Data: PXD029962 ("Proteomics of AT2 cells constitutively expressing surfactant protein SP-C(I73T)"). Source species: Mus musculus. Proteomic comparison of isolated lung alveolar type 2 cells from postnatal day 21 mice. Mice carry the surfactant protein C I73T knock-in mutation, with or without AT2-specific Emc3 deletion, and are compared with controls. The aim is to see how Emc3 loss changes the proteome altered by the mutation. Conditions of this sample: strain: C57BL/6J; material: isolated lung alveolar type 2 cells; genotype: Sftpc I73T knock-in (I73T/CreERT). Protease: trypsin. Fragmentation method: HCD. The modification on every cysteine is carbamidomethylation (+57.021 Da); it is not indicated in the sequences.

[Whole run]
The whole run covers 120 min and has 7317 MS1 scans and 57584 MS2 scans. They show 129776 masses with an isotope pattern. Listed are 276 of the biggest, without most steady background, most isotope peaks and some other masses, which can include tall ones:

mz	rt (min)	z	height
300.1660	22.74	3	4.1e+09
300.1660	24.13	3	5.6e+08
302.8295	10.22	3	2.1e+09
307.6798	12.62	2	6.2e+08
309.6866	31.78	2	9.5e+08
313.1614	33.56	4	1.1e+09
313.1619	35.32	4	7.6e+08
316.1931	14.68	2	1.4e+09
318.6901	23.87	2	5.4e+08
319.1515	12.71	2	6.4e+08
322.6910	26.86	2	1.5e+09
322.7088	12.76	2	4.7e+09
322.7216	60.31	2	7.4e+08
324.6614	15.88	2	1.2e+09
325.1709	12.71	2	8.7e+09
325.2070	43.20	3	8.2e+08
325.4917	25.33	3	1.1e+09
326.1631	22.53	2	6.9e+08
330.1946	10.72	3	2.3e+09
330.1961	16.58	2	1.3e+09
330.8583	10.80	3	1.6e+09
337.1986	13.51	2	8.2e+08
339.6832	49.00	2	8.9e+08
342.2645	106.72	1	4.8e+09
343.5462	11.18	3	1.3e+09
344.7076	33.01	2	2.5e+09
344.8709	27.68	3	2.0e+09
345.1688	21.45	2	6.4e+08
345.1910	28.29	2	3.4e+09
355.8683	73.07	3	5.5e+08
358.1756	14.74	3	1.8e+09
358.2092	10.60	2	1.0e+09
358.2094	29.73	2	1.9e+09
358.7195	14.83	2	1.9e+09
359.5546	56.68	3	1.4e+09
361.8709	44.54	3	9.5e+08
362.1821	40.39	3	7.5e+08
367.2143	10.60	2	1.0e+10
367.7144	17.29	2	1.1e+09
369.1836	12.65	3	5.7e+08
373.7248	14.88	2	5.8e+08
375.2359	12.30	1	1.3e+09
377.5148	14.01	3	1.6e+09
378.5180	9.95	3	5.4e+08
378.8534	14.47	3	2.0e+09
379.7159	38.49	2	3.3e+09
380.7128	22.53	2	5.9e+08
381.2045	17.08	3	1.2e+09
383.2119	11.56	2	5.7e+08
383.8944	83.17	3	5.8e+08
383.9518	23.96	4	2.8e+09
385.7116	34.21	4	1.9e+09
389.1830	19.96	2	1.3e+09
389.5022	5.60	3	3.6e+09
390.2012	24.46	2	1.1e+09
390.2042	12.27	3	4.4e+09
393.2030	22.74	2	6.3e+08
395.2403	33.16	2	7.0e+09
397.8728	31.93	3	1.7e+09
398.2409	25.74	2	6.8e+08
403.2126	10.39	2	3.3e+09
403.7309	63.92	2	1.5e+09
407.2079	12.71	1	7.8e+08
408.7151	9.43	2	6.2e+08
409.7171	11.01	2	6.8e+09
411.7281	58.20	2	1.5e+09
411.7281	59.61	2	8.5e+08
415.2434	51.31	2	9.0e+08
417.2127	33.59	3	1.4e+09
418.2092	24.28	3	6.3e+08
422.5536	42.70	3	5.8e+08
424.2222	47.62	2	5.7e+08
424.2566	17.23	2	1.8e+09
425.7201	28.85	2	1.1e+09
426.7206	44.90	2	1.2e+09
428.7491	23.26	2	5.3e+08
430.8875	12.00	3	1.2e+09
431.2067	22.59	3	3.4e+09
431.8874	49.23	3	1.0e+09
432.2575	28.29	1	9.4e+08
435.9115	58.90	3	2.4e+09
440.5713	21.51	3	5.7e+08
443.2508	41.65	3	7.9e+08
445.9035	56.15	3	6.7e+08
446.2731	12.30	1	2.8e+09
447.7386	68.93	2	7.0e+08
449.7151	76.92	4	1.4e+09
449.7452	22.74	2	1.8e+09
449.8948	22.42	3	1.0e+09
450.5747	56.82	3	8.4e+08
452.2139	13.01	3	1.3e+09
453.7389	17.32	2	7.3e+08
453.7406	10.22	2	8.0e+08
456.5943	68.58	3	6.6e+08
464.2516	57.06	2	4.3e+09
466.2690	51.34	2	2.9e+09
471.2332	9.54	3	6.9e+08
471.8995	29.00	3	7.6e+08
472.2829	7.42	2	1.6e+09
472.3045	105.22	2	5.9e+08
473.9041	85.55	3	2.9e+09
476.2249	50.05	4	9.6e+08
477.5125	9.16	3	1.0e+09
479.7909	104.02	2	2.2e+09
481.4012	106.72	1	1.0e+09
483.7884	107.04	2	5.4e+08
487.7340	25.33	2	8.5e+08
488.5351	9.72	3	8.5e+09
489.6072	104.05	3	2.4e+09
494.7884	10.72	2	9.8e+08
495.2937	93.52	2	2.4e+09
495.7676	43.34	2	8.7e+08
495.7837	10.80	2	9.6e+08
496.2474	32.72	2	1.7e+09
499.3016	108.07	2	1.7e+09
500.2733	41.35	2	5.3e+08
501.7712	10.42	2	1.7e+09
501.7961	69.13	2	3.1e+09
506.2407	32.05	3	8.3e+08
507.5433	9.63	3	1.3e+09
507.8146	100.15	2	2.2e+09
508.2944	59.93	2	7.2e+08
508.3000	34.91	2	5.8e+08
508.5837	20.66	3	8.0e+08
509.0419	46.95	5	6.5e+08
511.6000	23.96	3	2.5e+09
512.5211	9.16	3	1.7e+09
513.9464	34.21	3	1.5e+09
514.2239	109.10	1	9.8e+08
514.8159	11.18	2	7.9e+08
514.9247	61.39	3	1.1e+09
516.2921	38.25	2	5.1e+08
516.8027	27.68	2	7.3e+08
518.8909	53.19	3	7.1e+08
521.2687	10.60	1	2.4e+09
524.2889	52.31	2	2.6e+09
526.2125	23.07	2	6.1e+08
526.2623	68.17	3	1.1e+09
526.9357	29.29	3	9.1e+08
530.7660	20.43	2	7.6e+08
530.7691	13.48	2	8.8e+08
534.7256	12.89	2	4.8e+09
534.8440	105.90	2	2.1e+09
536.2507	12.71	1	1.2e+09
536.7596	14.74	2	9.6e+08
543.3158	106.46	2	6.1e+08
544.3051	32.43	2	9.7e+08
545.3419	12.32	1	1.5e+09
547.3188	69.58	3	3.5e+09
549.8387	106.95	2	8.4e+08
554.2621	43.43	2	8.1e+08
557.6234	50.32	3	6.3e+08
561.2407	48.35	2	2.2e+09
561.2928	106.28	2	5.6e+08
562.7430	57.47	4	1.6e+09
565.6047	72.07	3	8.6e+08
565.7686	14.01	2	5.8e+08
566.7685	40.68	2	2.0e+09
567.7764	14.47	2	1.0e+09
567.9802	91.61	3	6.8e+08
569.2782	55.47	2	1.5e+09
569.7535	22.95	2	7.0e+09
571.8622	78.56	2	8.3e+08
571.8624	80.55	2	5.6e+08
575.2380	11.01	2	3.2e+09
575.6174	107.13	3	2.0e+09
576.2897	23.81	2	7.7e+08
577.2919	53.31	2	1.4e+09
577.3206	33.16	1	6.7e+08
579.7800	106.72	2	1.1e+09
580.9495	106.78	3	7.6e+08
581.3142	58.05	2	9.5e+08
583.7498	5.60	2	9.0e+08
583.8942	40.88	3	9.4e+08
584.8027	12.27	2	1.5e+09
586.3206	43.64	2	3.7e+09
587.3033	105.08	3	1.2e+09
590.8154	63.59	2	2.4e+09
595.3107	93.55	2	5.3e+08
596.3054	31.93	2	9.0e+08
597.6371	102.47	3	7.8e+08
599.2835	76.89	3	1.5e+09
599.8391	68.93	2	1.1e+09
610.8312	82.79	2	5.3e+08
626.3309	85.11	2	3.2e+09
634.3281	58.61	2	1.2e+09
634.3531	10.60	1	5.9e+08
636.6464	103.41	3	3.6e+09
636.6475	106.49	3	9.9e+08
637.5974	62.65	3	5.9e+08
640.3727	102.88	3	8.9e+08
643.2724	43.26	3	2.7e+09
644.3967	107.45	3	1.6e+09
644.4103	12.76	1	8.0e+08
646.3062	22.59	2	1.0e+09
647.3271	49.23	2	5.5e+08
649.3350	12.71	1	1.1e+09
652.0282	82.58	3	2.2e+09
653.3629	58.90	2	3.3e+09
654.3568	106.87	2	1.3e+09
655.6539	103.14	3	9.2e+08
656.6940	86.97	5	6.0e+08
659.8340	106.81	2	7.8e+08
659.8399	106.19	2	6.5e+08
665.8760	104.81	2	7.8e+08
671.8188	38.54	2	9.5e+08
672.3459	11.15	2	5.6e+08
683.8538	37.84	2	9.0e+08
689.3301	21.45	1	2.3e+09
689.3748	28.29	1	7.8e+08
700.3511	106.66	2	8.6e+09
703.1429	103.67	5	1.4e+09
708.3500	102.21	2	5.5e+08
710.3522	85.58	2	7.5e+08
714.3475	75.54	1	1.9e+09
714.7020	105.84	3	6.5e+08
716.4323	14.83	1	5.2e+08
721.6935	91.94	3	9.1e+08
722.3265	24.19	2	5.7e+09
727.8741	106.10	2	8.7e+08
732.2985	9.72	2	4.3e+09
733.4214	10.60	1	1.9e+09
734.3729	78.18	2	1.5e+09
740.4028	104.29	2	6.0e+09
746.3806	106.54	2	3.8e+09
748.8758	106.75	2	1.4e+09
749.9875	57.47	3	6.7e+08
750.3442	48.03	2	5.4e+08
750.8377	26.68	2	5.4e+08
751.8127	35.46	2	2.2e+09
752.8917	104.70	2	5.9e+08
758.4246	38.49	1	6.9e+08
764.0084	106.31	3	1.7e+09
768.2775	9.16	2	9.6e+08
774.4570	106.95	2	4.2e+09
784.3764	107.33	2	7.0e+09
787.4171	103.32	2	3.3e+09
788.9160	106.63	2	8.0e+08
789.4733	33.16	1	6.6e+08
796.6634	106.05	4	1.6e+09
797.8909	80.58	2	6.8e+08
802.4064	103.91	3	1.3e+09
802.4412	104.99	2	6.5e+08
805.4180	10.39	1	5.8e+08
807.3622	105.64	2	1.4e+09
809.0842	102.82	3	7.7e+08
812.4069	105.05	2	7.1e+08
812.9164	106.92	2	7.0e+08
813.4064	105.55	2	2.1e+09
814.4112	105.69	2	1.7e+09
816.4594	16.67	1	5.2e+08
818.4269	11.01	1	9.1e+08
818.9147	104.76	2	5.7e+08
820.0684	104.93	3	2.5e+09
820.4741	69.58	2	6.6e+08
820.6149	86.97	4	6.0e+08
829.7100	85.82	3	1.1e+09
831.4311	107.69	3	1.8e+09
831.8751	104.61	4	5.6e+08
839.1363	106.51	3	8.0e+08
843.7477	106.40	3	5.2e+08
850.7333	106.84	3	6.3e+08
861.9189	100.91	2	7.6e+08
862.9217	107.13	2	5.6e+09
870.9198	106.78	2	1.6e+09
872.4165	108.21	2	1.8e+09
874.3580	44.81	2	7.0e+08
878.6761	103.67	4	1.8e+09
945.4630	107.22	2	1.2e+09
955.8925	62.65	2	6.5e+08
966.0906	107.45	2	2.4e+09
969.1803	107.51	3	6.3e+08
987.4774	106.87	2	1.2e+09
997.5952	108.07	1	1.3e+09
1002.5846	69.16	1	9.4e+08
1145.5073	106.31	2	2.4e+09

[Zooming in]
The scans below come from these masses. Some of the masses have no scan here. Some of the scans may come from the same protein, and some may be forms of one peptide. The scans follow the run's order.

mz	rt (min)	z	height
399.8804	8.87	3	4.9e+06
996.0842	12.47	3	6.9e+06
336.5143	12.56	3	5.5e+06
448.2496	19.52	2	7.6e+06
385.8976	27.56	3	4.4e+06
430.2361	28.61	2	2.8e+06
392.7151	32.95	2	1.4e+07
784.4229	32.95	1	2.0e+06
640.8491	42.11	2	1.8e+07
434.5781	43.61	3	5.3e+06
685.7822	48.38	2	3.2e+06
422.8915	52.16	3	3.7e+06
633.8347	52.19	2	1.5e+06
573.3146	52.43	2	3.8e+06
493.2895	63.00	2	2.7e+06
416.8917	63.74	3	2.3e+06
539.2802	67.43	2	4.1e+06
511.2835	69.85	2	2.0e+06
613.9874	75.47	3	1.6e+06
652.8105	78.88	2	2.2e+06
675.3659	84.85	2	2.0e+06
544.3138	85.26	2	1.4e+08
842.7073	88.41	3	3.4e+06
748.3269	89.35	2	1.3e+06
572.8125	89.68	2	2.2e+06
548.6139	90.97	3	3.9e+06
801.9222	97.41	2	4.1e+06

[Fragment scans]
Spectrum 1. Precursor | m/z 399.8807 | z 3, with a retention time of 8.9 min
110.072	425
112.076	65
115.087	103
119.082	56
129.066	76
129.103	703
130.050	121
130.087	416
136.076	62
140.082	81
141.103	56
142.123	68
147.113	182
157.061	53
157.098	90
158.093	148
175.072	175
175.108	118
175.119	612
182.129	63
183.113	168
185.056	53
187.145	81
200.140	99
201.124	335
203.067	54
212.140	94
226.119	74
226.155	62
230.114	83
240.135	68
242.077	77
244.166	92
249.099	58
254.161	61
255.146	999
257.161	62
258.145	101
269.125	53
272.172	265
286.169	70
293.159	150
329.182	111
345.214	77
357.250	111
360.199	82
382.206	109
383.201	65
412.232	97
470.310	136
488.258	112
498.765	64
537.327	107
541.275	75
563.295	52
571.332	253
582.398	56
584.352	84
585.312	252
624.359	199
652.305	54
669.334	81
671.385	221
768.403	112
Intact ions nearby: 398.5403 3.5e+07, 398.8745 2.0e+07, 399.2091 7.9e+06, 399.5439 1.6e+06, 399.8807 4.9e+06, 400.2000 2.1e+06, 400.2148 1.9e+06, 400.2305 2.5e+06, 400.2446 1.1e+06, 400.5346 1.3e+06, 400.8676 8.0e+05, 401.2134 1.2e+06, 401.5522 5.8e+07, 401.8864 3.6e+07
Peptide call: TTQVVQEHQK - 99%
Protein: N-acetylgalactosamine-6-sulfatase (Galns, Q571E4)
Annotation:
110.072  immonium H
129.103  y1-18
130.087  y1-17
147.113  y1
175.108  a2
257.161  y2-18
258.145  y2-17
412.232  y3
541.275  y4
652.305  y5-17
669.334  y5
768.403  y6

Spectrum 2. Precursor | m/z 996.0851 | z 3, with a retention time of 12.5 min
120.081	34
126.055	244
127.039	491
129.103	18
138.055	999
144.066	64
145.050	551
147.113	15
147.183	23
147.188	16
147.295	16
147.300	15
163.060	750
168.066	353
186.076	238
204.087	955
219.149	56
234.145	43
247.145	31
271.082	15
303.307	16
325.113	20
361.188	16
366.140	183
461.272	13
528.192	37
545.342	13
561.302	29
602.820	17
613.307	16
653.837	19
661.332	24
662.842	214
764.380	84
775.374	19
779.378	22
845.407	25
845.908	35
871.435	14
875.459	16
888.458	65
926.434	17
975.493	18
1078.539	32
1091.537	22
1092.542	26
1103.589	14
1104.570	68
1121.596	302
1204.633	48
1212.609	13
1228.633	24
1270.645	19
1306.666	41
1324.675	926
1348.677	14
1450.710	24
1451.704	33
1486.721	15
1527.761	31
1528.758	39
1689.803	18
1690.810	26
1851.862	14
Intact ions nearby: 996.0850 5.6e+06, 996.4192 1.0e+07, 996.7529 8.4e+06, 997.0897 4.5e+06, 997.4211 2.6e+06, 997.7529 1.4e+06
Peptide call: VFNGKDN[Glycan:HexNAc2Hex9]ISK - 90%
Protein: Platelet glycoprotein 4 (Cd36, Q08857)
Annotation:
120.081  immonium F
129.103  y1-18
138.055  ox HexNAc fragment
144.066  ox HexNAc fragment
147.113  y1
168.066  ox HexNAc-2H2O
186.076  ox HexNAc-H2O
204.087  ox HexNAc
219.149  a2
234.145  y2
247.145  b2
361.188  b3
366.140  ox HexHexNAc
461.272  y4
528.192  ox Hex2HexNAc
561.302  Y0^2
661.332  b6
662.842  Y1^2
764.380  Y2^2
775.374  b7
845.407  Y3^2
845.908  Y3^2 M+1
871.435  b8-17
875.459  y8
888.458  b8
926.434  Y4^2
975.493  b9
1121.596  Y0
1324.675  Y1
1527.761  Y2
1528.758  Y2 M+1
1689.803  Y3
1690.810  Y3 M+1
1851.862  Y4

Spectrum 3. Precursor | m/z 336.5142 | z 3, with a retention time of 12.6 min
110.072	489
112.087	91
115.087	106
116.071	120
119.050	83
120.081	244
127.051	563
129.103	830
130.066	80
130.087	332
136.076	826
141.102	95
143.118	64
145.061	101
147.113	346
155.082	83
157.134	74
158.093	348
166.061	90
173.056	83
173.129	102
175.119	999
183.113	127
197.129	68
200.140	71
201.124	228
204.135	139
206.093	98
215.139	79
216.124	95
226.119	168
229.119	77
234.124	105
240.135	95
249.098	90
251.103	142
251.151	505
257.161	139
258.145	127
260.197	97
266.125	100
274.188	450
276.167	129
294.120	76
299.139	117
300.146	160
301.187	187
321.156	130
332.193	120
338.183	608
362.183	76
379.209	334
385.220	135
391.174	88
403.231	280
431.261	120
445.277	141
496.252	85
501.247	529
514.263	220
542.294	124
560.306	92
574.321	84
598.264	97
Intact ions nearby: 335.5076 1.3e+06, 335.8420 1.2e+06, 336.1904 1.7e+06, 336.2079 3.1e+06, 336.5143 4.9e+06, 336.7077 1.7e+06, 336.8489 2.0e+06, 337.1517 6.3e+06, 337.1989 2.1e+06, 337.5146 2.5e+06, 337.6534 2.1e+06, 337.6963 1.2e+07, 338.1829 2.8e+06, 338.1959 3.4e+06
Peptide call: LHQPEEVR - 98%
Protein: Ectonucleoside triphosphate diphosphohydrolase 5 (Entpd5, Q9WUZ9)
Annotation:
110.072  immonium H
112.087  immonium R-17
158.093  y1-17
175.119  y1
251.151  b2
257.161  y2-17
274.188  y2
362.183  b3-17
379.209  b3
385.220  y3-18
403.231  y3
514.263  y4-18

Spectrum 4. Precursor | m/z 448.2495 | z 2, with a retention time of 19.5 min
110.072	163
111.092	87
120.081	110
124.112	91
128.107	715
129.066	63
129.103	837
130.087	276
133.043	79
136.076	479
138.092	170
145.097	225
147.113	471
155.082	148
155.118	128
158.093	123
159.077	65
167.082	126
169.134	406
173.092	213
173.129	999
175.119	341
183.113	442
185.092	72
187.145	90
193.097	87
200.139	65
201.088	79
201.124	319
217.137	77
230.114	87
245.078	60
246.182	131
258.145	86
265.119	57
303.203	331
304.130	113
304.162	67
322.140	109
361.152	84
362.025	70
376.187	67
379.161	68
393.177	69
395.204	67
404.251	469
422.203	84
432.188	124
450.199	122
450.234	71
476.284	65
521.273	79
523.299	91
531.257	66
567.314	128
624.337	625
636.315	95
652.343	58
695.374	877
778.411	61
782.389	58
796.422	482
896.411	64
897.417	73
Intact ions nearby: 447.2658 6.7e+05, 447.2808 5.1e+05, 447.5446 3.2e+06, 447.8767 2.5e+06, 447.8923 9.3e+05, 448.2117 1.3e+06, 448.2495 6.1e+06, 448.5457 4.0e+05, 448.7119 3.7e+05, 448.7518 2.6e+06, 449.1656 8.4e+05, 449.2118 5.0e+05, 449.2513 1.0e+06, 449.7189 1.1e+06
Peptide call: VTAGYTGVK - 99%
Protein: Microtubule-actin cross-linking factor 1, isoforms 1/2/3/4 (Macf1, Q9QXZ0)
Annotation:
129.066  AG internal
129.103  y1-18
130.087  y1-17
136.076  immonium Y
145.097  TA-28 internal
147.113  y1
155.082  TA-18 internal
159.077  TG internal
173.092  TA internal
173.129  a2
183.113  b2-18
201.124  b2
230.114  TAG internal
246.182  y2
258.145  TGV internal
265.119  YT internal
303.203  y3
304.130  GYT-18 internal
304.162  y6-17^2
322.140  GYT internal
379.161  GYTG internal
393.177  TAGY internal
404.251  y4
567.314  y5
624.337  y6
695.374  y7
778.411  y8-18
796.422  y8

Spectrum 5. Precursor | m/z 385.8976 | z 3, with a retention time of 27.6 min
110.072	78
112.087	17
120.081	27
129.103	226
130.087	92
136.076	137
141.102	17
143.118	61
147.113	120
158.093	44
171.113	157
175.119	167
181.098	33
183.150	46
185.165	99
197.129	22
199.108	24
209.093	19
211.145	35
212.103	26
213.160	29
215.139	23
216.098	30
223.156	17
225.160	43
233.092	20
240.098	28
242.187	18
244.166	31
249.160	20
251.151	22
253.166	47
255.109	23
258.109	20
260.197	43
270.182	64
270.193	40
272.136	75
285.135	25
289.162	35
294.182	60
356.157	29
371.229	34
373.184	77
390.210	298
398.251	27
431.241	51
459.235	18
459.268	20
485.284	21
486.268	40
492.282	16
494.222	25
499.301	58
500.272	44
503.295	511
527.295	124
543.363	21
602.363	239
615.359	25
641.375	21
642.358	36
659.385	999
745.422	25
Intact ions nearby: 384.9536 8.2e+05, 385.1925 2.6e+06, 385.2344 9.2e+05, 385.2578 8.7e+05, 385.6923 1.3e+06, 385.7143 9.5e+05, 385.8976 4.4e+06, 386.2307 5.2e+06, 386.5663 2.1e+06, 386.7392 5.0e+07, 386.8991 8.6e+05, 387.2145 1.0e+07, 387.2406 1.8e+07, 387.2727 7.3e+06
Peptide call: TPLVNENLKK - 90%
Protein: Centrosomal protein 43 (Cep43, Q66JX5)
Annotation:
129.103  y1-18
130.087  y1-17
147.113  y1
171.113  a2
181.098  b2-18
199.108  b2
294.182  b3-18
745.422  y6

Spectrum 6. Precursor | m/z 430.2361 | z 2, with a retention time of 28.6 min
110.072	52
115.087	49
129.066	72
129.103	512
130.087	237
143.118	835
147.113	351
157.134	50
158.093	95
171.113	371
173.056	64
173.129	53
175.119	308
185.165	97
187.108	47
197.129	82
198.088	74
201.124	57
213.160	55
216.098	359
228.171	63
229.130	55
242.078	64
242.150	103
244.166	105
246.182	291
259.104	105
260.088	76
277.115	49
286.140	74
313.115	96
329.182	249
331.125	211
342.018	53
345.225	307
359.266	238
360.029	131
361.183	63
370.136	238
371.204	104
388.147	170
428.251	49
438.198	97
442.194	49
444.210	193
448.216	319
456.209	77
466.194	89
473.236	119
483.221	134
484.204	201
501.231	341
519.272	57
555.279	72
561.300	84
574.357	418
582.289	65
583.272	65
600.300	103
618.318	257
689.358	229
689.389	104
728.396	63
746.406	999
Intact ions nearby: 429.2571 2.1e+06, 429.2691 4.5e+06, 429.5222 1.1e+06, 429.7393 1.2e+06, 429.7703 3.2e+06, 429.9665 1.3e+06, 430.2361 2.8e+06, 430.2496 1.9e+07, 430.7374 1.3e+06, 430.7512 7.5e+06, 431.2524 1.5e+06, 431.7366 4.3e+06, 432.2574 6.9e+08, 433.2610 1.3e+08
Peptide call: GLAGISGER - 99%
Protein: CCA tRNA nucleotidyltransferase 1, mitochondrial (Trnt1, Q8K1J6)
Annotation:
143.118  a2
158.093  y1-17
171.113  b2
175.119  y1
216.098  y4-17^2
242.150  b3
329.182  AGIS internal
361.183  y3
448.216  y4
561.300  y5
618.318  y6
689.358  y7

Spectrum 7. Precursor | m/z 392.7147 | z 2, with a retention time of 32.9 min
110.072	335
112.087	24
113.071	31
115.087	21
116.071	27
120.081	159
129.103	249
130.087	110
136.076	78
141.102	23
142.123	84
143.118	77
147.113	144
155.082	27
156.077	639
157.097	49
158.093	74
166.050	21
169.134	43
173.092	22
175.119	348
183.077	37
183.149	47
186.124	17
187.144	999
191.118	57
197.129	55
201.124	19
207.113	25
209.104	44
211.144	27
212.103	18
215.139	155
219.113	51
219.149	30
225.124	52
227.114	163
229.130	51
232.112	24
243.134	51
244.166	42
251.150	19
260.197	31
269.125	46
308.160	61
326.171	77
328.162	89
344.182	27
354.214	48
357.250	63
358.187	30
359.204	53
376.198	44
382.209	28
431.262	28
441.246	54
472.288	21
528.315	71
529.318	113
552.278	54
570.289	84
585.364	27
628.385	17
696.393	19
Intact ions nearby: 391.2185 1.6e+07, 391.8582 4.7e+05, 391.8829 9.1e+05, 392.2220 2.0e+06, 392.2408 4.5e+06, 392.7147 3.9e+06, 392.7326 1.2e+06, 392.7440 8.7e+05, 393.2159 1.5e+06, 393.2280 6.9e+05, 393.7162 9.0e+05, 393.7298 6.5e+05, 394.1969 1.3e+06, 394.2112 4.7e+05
Peptide call: TIELTAH - 98%
Protein: Aquaporin-5 (Aqp5, Q9WTY4)
Annotation:
110.072  immonium H
155.082  TA-18 internal
156.077  y1
173.092  TA internal
187.144  a2
197.129  b2-18
209.104  y2-18
215.139  b2
225.124  IE-18 internal
227.114  y2
243.134  IE internal
326.171  b3-18
328.162  y3
344.182  b3
441.246  y4
552.278  y5-18
570.289  y5

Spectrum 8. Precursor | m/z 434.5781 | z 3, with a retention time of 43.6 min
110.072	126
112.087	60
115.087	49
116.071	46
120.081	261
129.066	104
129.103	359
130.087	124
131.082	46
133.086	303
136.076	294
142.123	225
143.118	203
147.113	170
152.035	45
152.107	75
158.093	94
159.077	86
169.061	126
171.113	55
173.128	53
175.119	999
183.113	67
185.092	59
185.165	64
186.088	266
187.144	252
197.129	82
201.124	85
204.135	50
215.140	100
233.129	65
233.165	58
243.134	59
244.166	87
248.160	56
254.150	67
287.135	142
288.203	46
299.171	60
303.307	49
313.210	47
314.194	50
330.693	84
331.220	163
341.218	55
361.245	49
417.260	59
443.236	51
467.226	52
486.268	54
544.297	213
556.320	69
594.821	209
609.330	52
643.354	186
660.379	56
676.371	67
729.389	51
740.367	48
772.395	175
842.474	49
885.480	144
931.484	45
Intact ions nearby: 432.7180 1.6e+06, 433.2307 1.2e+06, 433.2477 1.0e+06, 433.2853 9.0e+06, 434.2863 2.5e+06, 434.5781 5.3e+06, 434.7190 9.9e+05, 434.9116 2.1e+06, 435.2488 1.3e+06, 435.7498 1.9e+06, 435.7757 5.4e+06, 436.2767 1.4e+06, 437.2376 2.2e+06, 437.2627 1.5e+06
Peptide call: ITGQLESLERR - 99%
Protein: Microtubule-actin cross-linking factor 1, isoforms 1/2/3/4 (Macf1, Q9QXZ0)
Annotation:
112.087  immonium R-17
131.082  TG-28 internal
158.093  y1-17
159.077  TG internal
173.128  SL-28 internal
175.119  y1
183.113  SL-18 internal
186.088  GQ internal
187.144  a2
197.129  b2-18
201.124  SL internal
215.140  b2
243.134  LE internal
244.166  a3
254.150  b3-18
287.135  TGQ internal
299.171  GQL internal
313.210  y2-18
314.194  y2-17
330.693  y5^2
331.220  y2
443.236  y3-17
486.268  SLER internal
544.297  y9^2
556.320  y4-17
594.821  y10^2
643.354  y5-17
660.379  y5
772.395  y6-17
885.480  y7-17

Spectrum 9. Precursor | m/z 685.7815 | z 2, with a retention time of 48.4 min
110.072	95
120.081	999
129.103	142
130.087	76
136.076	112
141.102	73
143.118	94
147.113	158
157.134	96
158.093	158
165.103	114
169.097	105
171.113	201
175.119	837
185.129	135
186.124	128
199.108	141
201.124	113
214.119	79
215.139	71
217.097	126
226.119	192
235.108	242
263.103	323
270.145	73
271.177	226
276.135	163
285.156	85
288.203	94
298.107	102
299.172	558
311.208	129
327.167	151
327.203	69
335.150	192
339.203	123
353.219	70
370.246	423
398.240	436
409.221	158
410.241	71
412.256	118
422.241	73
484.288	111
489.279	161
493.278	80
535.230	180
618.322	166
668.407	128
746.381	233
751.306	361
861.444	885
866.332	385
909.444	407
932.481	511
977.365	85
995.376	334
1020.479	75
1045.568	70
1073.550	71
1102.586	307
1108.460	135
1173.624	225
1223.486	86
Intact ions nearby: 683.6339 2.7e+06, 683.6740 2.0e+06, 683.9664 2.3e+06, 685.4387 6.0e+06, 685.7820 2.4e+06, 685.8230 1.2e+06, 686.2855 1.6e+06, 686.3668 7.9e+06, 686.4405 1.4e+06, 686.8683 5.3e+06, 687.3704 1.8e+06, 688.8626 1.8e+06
Peptide call: FDIEDSEAECR - 99%
Protein: Microtubule-actin cross-linking factor 1, isoforms 1/2/3/4 (Macf1, Q9QXZ0)
Annotation:
120.081  immonium F
158.093  y1-17
175.119  y1
235.108  a2
263.103  b2
335.150  y2
535.230  y4
751.306  y6
866.332  y7
977.365  y8-18
995.376  y8
1108.460  y9
1223.486  y10
Likely also present: TPAGLAPTNLSSSR, charge 2, m/z 686.37; its peaks: b2 199.108, b3 270.145, b4 327.167, y8 861.444, y9 932.481, y10 1045.568, y11 1102.586, y12 1173.624

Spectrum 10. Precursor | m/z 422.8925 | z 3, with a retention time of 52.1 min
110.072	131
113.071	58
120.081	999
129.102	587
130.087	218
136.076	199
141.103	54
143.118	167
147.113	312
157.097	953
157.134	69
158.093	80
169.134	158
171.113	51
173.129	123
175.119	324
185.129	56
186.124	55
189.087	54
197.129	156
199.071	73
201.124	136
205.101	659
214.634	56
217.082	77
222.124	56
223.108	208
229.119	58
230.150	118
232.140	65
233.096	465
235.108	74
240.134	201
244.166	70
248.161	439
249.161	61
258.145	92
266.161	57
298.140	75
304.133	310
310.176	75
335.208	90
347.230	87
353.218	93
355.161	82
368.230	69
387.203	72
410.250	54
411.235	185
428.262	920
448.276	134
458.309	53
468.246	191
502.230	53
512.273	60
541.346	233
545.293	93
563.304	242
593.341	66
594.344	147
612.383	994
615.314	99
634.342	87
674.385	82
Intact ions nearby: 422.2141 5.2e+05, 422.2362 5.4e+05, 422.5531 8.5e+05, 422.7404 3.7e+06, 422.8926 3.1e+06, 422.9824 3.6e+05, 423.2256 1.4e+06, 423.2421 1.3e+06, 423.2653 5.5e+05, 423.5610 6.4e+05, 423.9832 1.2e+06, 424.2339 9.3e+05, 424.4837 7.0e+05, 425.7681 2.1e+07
Peptide call: EKIDFADTVTK - 99%
Protein: Unconventional myosin-Ie (Myo1e, E9Q634)
Annotation:
120.081  immonium F
129.102  y1-18
130.087  y1-17
147.113  y1
230.150  a2
240.134  b2-18
248.161  y2
258.145  b2
347.230  y3
353.218  b3-18
448.276  y4
468.246  b4-18
545.293  y5-18
563.304  y5
615.314  b5-18
634.342  y6
Likely also present: TMALPVGR, charge 2, m/z 422.74; its peaks: y1 175.119, y2 232.140, b2 233.096, b3 304.133, y4 428.262, y5 541.346, y6 612.383

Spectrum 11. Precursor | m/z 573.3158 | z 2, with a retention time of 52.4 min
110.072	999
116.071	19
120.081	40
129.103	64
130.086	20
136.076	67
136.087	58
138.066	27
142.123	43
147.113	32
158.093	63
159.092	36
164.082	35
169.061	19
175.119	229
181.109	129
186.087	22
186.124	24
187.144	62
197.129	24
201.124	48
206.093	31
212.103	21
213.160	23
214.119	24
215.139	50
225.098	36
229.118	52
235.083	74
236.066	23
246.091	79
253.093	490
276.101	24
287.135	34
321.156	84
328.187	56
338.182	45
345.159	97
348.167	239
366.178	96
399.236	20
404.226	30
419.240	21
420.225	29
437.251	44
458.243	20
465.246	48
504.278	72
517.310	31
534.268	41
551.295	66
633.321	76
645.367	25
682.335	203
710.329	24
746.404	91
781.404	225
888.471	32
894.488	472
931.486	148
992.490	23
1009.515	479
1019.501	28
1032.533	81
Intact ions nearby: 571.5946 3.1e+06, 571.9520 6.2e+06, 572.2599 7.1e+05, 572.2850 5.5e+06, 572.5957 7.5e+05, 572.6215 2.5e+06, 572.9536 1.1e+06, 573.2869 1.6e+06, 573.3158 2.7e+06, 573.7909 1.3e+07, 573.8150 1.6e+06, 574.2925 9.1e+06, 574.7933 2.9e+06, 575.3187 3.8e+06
Against scan 8, the neutral mass is about 156.10 Da lighter. Recurring here: that scan's b2 and y1. Moved by the same mass: scan 8's y5 to 504.278 (y4 here).
Peptide call: ITGQLESLER - 99%
Protein: Microtubule-actin cross-linking factor 1, isoforms 1/2/3/4 (Macf1, Q9QXZ0)
Annotation:
158.093  y1-17
175.119  y1
187.144  a2
197.129  b2-18
215.139  b2
287.135  y2-17
399.236  y3-18
504.278  y4
633.321  y5
746.404  y6
931.486  y8
1032.533  y9

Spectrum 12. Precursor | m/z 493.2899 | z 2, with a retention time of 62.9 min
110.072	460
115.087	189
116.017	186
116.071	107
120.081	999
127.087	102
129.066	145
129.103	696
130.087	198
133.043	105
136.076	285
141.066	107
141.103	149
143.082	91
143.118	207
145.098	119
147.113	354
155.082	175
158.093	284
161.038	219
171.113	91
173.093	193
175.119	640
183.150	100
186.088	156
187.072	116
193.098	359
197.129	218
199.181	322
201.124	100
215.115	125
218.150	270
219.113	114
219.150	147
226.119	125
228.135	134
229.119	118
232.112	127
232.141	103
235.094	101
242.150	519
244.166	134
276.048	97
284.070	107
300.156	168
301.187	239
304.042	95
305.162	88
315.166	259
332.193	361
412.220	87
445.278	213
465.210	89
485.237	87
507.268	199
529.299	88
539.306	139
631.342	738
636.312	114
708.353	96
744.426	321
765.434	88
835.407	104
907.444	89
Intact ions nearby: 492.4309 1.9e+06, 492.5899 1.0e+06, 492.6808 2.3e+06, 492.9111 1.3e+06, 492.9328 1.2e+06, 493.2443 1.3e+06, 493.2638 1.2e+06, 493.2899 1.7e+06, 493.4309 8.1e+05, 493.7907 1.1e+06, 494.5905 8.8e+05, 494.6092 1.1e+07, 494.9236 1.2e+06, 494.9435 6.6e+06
Peptide call: GALLGEINAK - 99%
Protein: Microtubule-actin cross-linking factor 1, isoforms 1/2/3/4 (Macf1, Q9QXZ0)
Annotation:
129.066  b2
129.103  y1-18
130.087  y1-17
147.113  y1
201.124  y2-17
218.150  y2
242.150  b3
300.156  LGE internal
315.166  y3-17
332.193  y3
445.278  y4
631.342  y6
744.426  y7

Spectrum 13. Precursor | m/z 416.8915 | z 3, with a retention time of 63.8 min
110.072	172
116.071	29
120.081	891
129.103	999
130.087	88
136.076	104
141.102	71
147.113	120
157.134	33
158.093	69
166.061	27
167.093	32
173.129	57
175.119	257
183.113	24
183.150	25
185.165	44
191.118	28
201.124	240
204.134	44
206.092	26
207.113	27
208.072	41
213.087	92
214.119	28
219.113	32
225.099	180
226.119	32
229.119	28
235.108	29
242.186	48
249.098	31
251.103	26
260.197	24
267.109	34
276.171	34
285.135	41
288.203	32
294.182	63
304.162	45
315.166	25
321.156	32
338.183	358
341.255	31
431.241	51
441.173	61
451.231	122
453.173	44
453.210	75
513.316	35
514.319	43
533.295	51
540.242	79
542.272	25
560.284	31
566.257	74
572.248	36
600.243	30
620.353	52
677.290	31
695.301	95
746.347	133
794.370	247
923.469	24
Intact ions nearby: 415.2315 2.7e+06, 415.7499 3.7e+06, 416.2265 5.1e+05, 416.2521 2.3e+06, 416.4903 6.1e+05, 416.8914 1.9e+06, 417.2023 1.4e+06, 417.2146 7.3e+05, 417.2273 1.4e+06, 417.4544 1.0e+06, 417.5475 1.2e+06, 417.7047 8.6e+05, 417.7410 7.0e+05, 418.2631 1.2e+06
Peptide call: GGVLKVEDFER - 99%
Protein: Ectonucleoside triphosphate diphosphohydrolase 5 (Entpd5, Q9WUZ9)
Annotation:
120.081  immonium F
158.093  y1-17
175.119  y1
214.119  b3
226.119  y3^2
304.162  y2
341.255  VLK internal
451.231  y3
566.257  y4
677.290  y5-18
695.301  y5
794.370  y6

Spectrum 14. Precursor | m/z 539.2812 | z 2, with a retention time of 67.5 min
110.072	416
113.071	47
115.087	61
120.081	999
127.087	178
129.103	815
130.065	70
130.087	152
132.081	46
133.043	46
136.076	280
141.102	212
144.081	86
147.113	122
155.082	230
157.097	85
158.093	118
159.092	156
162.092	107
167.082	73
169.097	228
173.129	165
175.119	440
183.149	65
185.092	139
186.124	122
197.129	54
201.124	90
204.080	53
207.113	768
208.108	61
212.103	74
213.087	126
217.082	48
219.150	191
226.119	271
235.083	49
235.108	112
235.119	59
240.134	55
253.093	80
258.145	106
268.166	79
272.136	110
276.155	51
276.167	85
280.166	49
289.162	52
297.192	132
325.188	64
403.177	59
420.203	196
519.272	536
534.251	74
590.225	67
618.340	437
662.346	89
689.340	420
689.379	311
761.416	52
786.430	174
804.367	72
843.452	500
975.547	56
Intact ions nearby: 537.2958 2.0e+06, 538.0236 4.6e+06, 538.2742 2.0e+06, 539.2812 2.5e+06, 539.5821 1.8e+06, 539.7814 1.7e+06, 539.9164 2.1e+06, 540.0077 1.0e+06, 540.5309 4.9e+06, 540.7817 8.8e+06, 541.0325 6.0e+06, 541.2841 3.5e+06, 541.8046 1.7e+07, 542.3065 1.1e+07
Peptide call: SFGPAVVMNR - 99%
Protein: Aquaporin-5 (Aqp5, Q9WTY4)
Annotation:
120.081  immonium F
127.087  GP-28 internal
141.102  PA-28 internal
155.082  GP internal
158.093  y1-17
169.097  PA internal
175.119  y1
207.113  a2
226.119  GPA internal
235.108  b2
268.166  PAV internal
272.136  y2-17
289.162  y2
325.188  GPAV internal
403.177  y3-17
420.203  y3
519.272  y4
618.340  y5
689.379  y6
786.430  y7
843.452  y8

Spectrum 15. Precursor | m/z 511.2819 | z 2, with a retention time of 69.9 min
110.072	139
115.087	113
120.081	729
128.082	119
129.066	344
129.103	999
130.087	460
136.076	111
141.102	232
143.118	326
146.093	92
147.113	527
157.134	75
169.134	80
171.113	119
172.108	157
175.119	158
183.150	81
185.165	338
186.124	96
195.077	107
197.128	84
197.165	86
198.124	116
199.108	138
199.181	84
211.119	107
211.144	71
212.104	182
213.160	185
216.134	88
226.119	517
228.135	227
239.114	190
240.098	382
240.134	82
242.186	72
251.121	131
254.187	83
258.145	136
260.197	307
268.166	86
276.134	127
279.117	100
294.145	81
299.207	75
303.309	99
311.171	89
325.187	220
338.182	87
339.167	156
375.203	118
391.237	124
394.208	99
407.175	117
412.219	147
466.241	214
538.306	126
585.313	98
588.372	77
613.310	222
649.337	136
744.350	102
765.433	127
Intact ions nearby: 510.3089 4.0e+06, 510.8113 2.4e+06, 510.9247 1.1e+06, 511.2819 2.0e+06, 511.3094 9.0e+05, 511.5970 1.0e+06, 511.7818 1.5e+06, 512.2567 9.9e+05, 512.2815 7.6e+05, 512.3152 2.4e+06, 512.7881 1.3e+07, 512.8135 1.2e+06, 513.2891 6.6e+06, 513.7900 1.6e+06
Peptide call: QQVQFMLK - 99%
Protein: Microtubule-actin cross-linking factor 1, isoforms 1/2/3/4 (Macf1, Q9QXZ0)
Annotation:
120.081  immonium F
129.103  y1-18
130.087  y1-17
147.113  y1
239.114  b2-18
240.098  b2-17
242.186  y2-18
260.197  y2
338.182  b3-18
339.167  b3-17
375.203  VQF internal
391.237  y3
407.175  QFM internal
466.241  b4-18
538.306  y4
613.310  b5-18
649.337  y5-17
744.350  b6-18
765.433  y6

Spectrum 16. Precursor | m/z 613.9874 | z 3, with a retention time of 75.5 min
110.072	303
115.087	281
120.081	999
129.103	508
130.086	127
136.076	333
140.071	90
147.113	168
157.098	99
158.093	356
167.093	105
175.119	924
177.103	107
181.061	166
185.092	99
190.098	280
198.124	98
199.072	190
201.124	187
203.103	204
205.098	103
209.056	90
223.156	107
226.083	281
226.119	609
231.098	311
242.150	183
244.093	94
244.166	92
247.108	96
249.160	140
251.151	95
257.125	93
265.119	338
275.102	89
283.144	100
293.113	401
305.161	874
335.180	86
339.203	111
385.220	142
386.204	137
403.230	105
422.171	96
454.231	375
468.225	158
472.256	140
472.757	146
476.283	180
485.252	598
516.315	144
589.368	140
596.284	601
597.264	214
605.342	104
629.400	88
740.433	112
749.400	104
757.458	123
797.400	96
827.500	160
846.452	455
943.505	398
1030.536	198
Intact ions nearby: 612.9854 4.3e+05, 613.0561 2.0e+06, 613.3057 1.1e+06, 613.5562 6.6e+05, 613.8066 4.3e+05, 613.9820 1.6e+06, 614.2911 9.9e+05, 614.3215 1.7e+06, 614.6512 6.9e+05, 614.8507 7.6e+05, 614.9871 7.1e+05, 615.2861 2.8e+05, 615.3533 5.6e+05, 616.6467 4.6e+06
Peptide call: ENPQLDISPPCLGGSKK - 90%
Protein: BolA-like protein 1 (Bola1, Q9D8S9)
Annotation:
129.103  y1-18
130.086  y1-17
147.113  y1
226.083  b2-18
244.093  b2
472.256  y9^2
472.757  y9^2 M+1
476.283  y5
589.368  y6
749.400  y7
846.452  y8
943.505  y9
1030.536  y10

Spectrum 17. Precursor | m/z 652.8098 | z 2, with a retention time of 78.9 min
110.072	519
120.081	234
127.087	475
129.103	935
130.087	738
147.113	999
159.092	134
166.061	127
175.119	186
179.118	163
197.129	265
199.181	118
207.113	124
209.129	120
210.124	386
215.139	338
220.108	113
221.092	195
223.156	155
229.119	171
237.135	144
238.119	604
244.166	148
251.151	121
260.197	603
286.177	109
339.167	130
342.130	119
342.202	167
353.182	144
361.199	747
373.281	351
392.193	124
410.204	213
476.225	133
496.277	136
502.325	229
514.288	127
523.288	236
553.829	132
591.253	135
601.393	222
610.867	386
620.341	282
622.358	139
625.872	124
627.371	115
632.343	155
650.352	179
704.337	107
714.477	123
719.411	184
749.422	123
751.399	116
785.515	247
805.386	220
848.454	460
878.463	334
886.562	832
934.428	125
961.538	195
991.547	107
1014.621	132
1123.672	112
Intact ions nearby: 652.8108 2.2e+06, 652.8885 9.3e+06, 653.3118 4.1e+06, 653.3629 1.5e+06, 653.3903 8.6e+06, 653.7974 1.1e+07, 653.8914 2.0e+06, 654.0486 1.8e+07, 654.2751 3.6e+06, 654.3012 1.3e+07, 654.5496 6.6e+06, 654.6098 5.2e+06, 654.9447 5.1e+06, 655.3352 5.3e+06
Peptide call: ELQETLDDWR - 90%
Protein: Ubiquitin-like modifier-activating enzyme 7 (Uba7, Q9DBK7)
Annotation:
159.092  immonium W
175.119  y1
215.139  a2
353.182  b3-18
361.199  y2
476.225  y3
591.253  y4
704.337  y5
805.386  y6
934.428  y7

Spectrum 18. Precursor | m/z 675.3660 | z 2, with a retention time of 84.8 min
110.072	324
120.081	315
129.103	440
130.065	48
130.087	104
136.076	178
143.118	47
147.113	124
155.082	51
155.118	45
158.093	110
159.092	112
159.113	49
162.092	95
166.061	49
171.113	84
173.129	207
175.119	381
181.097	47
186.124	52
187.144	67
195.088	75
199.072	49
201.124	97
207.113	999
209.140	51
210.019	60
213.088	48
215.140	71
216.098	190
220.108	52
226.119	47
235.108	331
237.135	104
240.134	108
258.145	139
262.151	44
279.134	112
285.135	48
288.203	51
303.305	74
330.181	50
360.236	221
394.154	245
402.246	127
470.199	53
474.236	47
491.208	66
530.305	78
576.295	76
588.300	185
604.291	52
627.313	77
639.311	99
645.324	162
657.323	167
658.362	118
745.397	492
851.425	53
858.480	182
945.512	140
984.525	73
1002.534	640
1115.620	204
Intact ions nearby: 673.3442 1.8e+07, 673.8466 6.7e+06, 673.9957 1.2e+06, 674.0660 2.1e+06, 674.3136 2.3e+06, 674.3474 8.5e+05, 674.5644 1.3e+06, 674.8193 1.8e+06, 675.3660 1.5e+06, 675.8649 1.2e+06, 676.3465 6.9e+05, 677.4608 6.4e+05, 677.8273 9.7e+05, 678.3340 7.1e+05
Peptide call: SFLGSISQQNIR - 99%
Protein: PIH1 domain-containing protein 1 (Pih1d1, Q9CQJ2)
Annotation:
120.081  immonium F
143.118  LG-28 internal
158.093  y1-17
171.113  LG internal
173.129  SI-28 internal
175.119  y1
201.124  SI internal
207.113  a2
216.098  SQ internal
235.108  b2
240.134  LGS-18 internal
258.145  LGS internal
288.203  y2
330.181  b3-18
402.246  y3
474.236  b5-18
530.305  y4
658.362  y5
745.397  y6
858.480  y7
945.512  y8
984.525  y9-18
1002.534  y9
1115.620  y10

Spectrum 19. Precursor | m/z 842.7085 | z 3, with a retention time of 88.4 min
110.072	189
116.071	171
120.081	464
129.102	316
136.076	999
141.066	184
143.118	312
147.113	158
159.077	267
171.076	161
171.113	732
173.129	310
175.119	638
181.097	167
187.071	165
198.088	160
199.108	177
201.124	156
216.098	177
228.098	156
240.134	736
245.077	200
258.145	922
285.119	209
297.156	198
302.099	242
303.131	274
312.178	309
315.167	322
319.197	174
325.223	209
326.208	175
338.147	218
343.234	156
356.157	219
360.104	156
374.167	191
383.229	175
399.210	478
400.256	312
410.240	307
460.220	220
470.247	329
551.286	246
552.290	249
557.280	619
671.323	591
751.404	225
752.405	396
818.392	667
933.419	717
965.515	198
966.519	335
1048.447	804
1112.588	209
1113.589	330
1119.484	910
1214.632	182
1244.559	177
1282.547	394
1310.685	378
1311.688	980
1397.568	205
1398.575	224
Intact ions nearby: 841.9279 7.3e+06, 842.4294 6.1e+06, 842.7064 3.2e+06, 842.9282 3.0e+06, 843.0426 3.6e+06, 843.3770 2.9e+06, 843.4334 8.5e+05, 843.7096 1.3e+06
Peptide call: IGSLGLGTGEDEDYADDFNSASHR - 99%
Protein: Centrosomal protein 43 (Cep43, Q66JX5)
Annotation:
110.072  immonium H
120.081  immonium F
136.076  immonium Y
141.066  GT-18 internal
143.118  a2
159.077  GT internal
171.113  b2
173.129  SL-28 internal
175.119  y1
187.071  GE internal
198.088  GTG-18 internal
201.124  SL internal
216.098  GTG internal
240.134  b3-18
245.077  ED internal
258.145  b3
302.099  GED internal
312.178  y2
315.167  GSLG internal
360.104  DED internal
399.210  y3
410.240  b5-18
470.247  y4
557.280  y5
671.323  y6
818.392  y7
933.419  y8
1048.447  y9
1119.484  y10
1244.559  b13
1282.547  y11
1397.568  y12
1398.575  y12 M+1
Likely also present: STGGAPTFNVTVTMTAK, charge 2, m/z 841.93; its peaks: y1 147.113, b4 303.131, y3 319.197, b5 374.167, y5 551.286, y7 751.404

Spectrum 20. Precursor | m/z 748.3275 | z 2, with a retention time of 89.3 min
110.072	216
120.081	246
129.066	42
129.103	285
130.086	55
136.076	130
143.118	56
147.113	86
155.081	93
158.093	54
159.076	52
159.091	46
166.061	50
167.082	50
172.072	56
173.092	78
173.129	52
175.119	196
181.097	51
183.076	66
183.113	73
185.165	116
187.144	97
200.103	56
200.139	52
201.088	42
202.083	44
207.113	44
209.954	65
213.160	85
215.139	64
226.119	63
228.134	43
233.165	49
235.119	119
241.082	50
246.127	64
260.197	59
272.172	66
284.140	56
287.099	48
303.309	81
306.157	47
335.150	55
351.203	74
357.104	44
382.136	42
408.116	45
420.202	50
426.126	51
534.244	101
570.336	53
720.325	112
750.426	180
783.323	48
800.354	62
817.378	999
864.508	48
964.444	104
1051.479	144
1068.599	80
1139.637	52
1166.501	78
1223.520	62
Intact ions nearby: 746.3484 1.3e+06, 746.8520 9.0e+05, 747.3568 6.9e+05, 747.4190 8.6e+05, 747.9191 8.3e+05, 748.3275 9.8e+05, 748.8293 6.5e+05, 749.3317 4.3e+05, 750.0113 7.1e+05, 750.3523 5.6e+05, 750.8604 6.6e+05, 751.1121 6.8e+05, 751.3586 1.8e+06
Peptide call: ASNGDSFPWNNMR - 99%
Protein: Endoplasmic reticulum aminopeptidase 1 (Erap1, Q9EQH2)
Annotation:
120.081  immonium F
158.093  y1-17
159.076  b2
159.091  immonium W
175.119  y1
287.099  NGD internal
306.157  y2
420.202  y3
534.244  y4
720.325  y5
800.354  y6-17
817.378  y6
964.444  y7
1051.479  y8
1166.501  y9
1223.520  y10

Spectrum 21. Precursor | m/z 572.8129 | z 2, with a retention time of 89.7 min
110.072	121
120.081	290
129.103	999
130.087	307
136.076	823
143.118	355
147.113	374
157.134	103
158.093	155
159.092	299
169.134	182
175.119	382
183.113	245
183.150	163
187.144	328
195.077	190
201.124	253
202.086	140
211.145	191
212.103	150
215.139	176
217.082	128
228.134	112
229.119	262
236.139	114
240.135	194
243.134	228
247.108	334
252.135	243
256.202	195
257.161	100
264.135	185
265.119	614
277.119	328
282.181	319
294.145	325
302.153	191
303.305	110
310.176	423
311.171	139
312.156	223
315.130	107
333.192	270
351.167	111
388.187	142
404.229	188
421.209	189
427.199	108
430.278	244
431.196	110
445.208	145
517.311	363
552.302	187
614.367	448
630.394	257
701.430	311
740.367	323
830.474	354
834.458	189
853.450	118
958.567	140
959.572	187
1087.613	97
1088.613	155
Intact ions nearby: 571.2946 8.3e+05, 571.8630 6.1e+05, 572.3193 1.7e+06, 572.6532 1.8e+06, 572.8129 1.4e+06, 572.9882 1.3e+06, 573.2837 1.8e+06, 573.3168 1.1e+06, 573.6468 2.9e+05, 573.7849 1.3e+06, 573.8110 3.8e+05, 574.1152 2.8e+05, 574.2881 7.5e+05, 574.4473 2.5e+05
Peptide call: NPVGYPLAWK - 99%
Protein: Endoplasmic reticulum aminopeptidase 1 (Erap1, Q9EQH2)
Annotation:
129.103  y1-18
130.087  y1-17
136.076  immonium Y
147.113  y1
159.092  immonium W
195.077  b2-17
212.103  b2
282.181  PLA internal
294.145  b3-17
311.171  b3
333.192  y2
351.167  b4-17
404.229  y3
517.311  y4
614.367  y5
834.458  y7
Likely also present: LDTLNAEKEALSGVVR, charge 3, m/z 572.32; its peaks: y1 175.119, b2 229.119, y4 430.278, y6 630.394, y7 701.430, y8 830.474, y9 958.567, y10 1087.613

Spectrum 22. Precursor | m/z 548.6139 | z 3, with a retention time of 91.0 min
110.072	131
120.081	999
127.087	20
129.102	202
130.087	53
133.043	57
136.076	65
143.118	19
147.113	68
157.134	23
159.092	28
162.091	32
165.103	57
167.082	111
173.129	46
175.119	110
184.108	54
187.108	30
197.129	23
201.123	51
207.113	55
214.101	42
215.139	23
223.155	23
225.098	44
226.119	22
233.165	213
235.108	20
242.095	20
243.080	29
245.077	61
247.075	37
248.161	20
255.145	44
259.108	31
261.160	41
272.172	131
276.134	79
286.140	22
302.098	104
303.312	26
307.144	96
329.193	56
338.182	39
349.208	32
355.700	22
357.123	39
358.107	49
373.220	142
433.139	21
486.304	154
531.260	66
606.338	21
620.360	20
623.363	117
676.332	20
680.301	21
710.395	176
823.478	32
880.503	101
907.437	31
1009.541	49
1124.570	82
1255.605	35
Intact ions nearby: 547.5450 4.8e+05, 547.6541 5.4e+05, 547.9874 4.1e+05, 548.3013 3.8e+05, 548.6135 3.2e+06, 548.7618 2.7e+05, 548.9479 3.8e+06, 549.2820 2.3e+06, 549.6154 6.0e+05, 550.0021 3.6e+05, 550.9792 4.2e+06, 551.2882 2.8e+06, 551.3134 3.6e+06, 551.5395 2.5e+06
Peptide call: IFQMDEGLSHITPR - 99%
Protein: Ubiquitin carboxyl-terminal hydrolase 4 (Usp4, P35123)
Annotation:
110.072  immonium H
120.081  immonium F
173.129  LS-28 internal
175.119  y1
197.129  IT-18 internal
201.123  LS internal
215.139  IT internal
225.098  SH internal
233.165  a2
245.077  DE internal
247.075  MD internal
255.145  y2-17
261.160  b2
272.172  y2
276.134  FQ internal
302.098  DEG internal
338.182  LSH internal
355.700  y6^2
373.220  y3
433.139  MDEG internal
486.304  y4
606.338  y5-17
623.363  y5
710.395  y6
823.478  y7
880.503  y8
1009.541  y9
1124.570  y10
1255.605  y11

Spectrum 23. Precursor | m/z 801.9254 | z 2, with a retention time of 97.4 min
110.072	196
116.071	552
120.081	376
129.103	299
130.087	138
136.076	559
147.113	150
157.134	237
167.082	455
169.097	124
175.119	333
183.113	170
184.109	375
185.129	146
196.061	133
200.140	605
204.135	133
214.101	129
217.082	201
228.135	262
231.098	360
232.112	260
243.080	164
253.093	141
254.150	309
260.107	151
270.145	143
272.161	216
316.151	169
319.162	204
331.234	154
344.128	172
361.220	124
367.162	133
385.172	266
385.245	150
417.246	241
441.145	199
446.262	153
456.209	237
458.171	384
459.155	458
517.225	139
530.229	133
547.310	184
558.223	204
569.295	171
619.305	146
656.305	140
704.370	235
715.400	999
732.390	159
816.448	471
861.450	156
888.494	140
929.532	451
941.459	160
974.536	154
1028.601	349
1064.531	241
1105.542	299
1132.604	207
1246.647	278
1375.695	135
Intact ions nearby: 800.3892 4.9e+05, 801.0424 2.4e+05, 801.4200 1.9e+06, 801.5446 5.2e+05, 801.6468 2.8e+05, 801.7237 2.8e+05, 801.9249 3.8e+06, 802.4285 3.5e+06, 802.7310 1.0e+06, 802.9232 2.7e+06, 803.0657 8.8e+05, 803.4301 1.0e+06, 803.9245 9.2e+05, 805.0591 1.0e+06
Peptide call: QMTDVVLTPATDALK - 99%
Protein: Nuclear pore complex protein Nup93 (Nup93, Q8BJ71)
Annotation:
129.103  y1-18
130.087  y1-17
147.113  y1
232.112  a2
243.080  b2-17
260.107  b2
270.145  TPA internal
316.151  TDV internal
331.234  y3
344.128  b3-17
385.172  PATD internal
446.262  y4
456.209  PATDA internal
458.171  b4-18
459.155  b4-17
547.310  y5
558.223  b5-17
569.295  PATDAL internal
656.305  b6-18
715.400  y7
816.448  y8
929.532  y9
1028.601  y10

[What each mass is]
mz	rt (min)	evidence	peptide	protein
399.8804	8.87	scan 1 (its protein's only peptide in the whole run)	TTQVVQEHQK	Galns (rests on one peptide)
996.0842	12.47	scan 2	VFNGKDN[Glycan:HexNAc2Hex9]ISK	Cd36
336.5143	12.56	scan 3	LHQPEEVR	Entpd5
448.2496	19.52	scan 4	VTAGYTGVK	Macf1
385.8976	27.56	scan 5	TPLVNENLKK	Cep43
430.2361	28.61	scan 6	GLAGISGER	Trnt1
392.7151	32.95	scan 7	TIELTAH	Aqp5
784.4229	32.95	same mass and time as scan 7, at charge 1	TIELTAH	Aqp5
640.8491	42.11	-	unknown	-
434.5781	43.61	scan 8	ITGQLESLERR	Macf1
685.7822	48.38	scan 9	FDIEDSEAECR	Macf1
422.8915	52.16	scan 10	EKIDFADTVTK	Myo1e
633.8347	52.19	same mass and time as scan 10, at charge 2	EKIDFADTVTK	Myo1e
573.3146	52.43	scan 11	ITGQLESLER	Macf1
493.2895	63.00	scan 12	GALLGEINAK	Macf1
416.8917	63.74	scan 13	GGVLKVEDFER	Entpd5
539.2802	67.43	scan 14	SFGPAVVMNR	Aqp5
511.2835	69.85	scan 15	QQVQFMLK	Macf1
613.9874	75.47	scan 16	ENPQLDISPPCLGGSKK	Bola1
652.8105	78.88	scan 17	ELQETLDDWR	Uba7
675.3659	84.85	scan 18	SFLGSISQQNIR	Pih1d1
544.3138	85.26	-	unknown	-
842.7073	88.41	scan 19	IGSLGLGTGEDEDYADDFNSASHR	Cep43
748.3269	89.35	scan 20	ASNGDSFPWNNMR	Erap1
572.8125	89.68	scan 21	NPVGYPLAWK	Erap1
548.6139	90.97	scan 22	IFQMDEGLSHITPR	Usp4
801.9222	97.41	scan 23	QMTDVVLTPATDALK	Nup93

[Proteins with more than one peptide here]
- Scans 3 and 13: 2 peptides of Ectonucleoside triphosphate diphosphohydrolase 5 (Entpd5, Q9WUZ9). These scans cover residues 314-321 and 346-356 of its 427 residues.
- Scans 4, 8, 9, 11, 12 and 15: 6 peptides of Microtubule-actin cross-linking factor 1, isoforms 1/2/3/4 (Macf1, Q9QXZ0). These scans cover residues 207-215, 4342-4351, 4577-4584, 5138-5148 and 5382-5392 of its 7354 residues.
- Scans 5 and 19: 2 peptides of Centrosomal protein 43 (Cep43, Q66JX5). These scans cover residues 55-64 and 324-347 of its 399 residues.
- Scans 7 and 14: 2 peptides of Aquaporin-5 (Aqp5, Q9WTY4). These scans cover residues 189-198 and 259-265 of its 265 residues.
- Scans 20 and 21: 2 peptides of Endoplasmic reticulum aminopeptidase 1 (Erap1, Q9EQH2). These scans cover residues 30-42 and 831-840 of its 930 residues.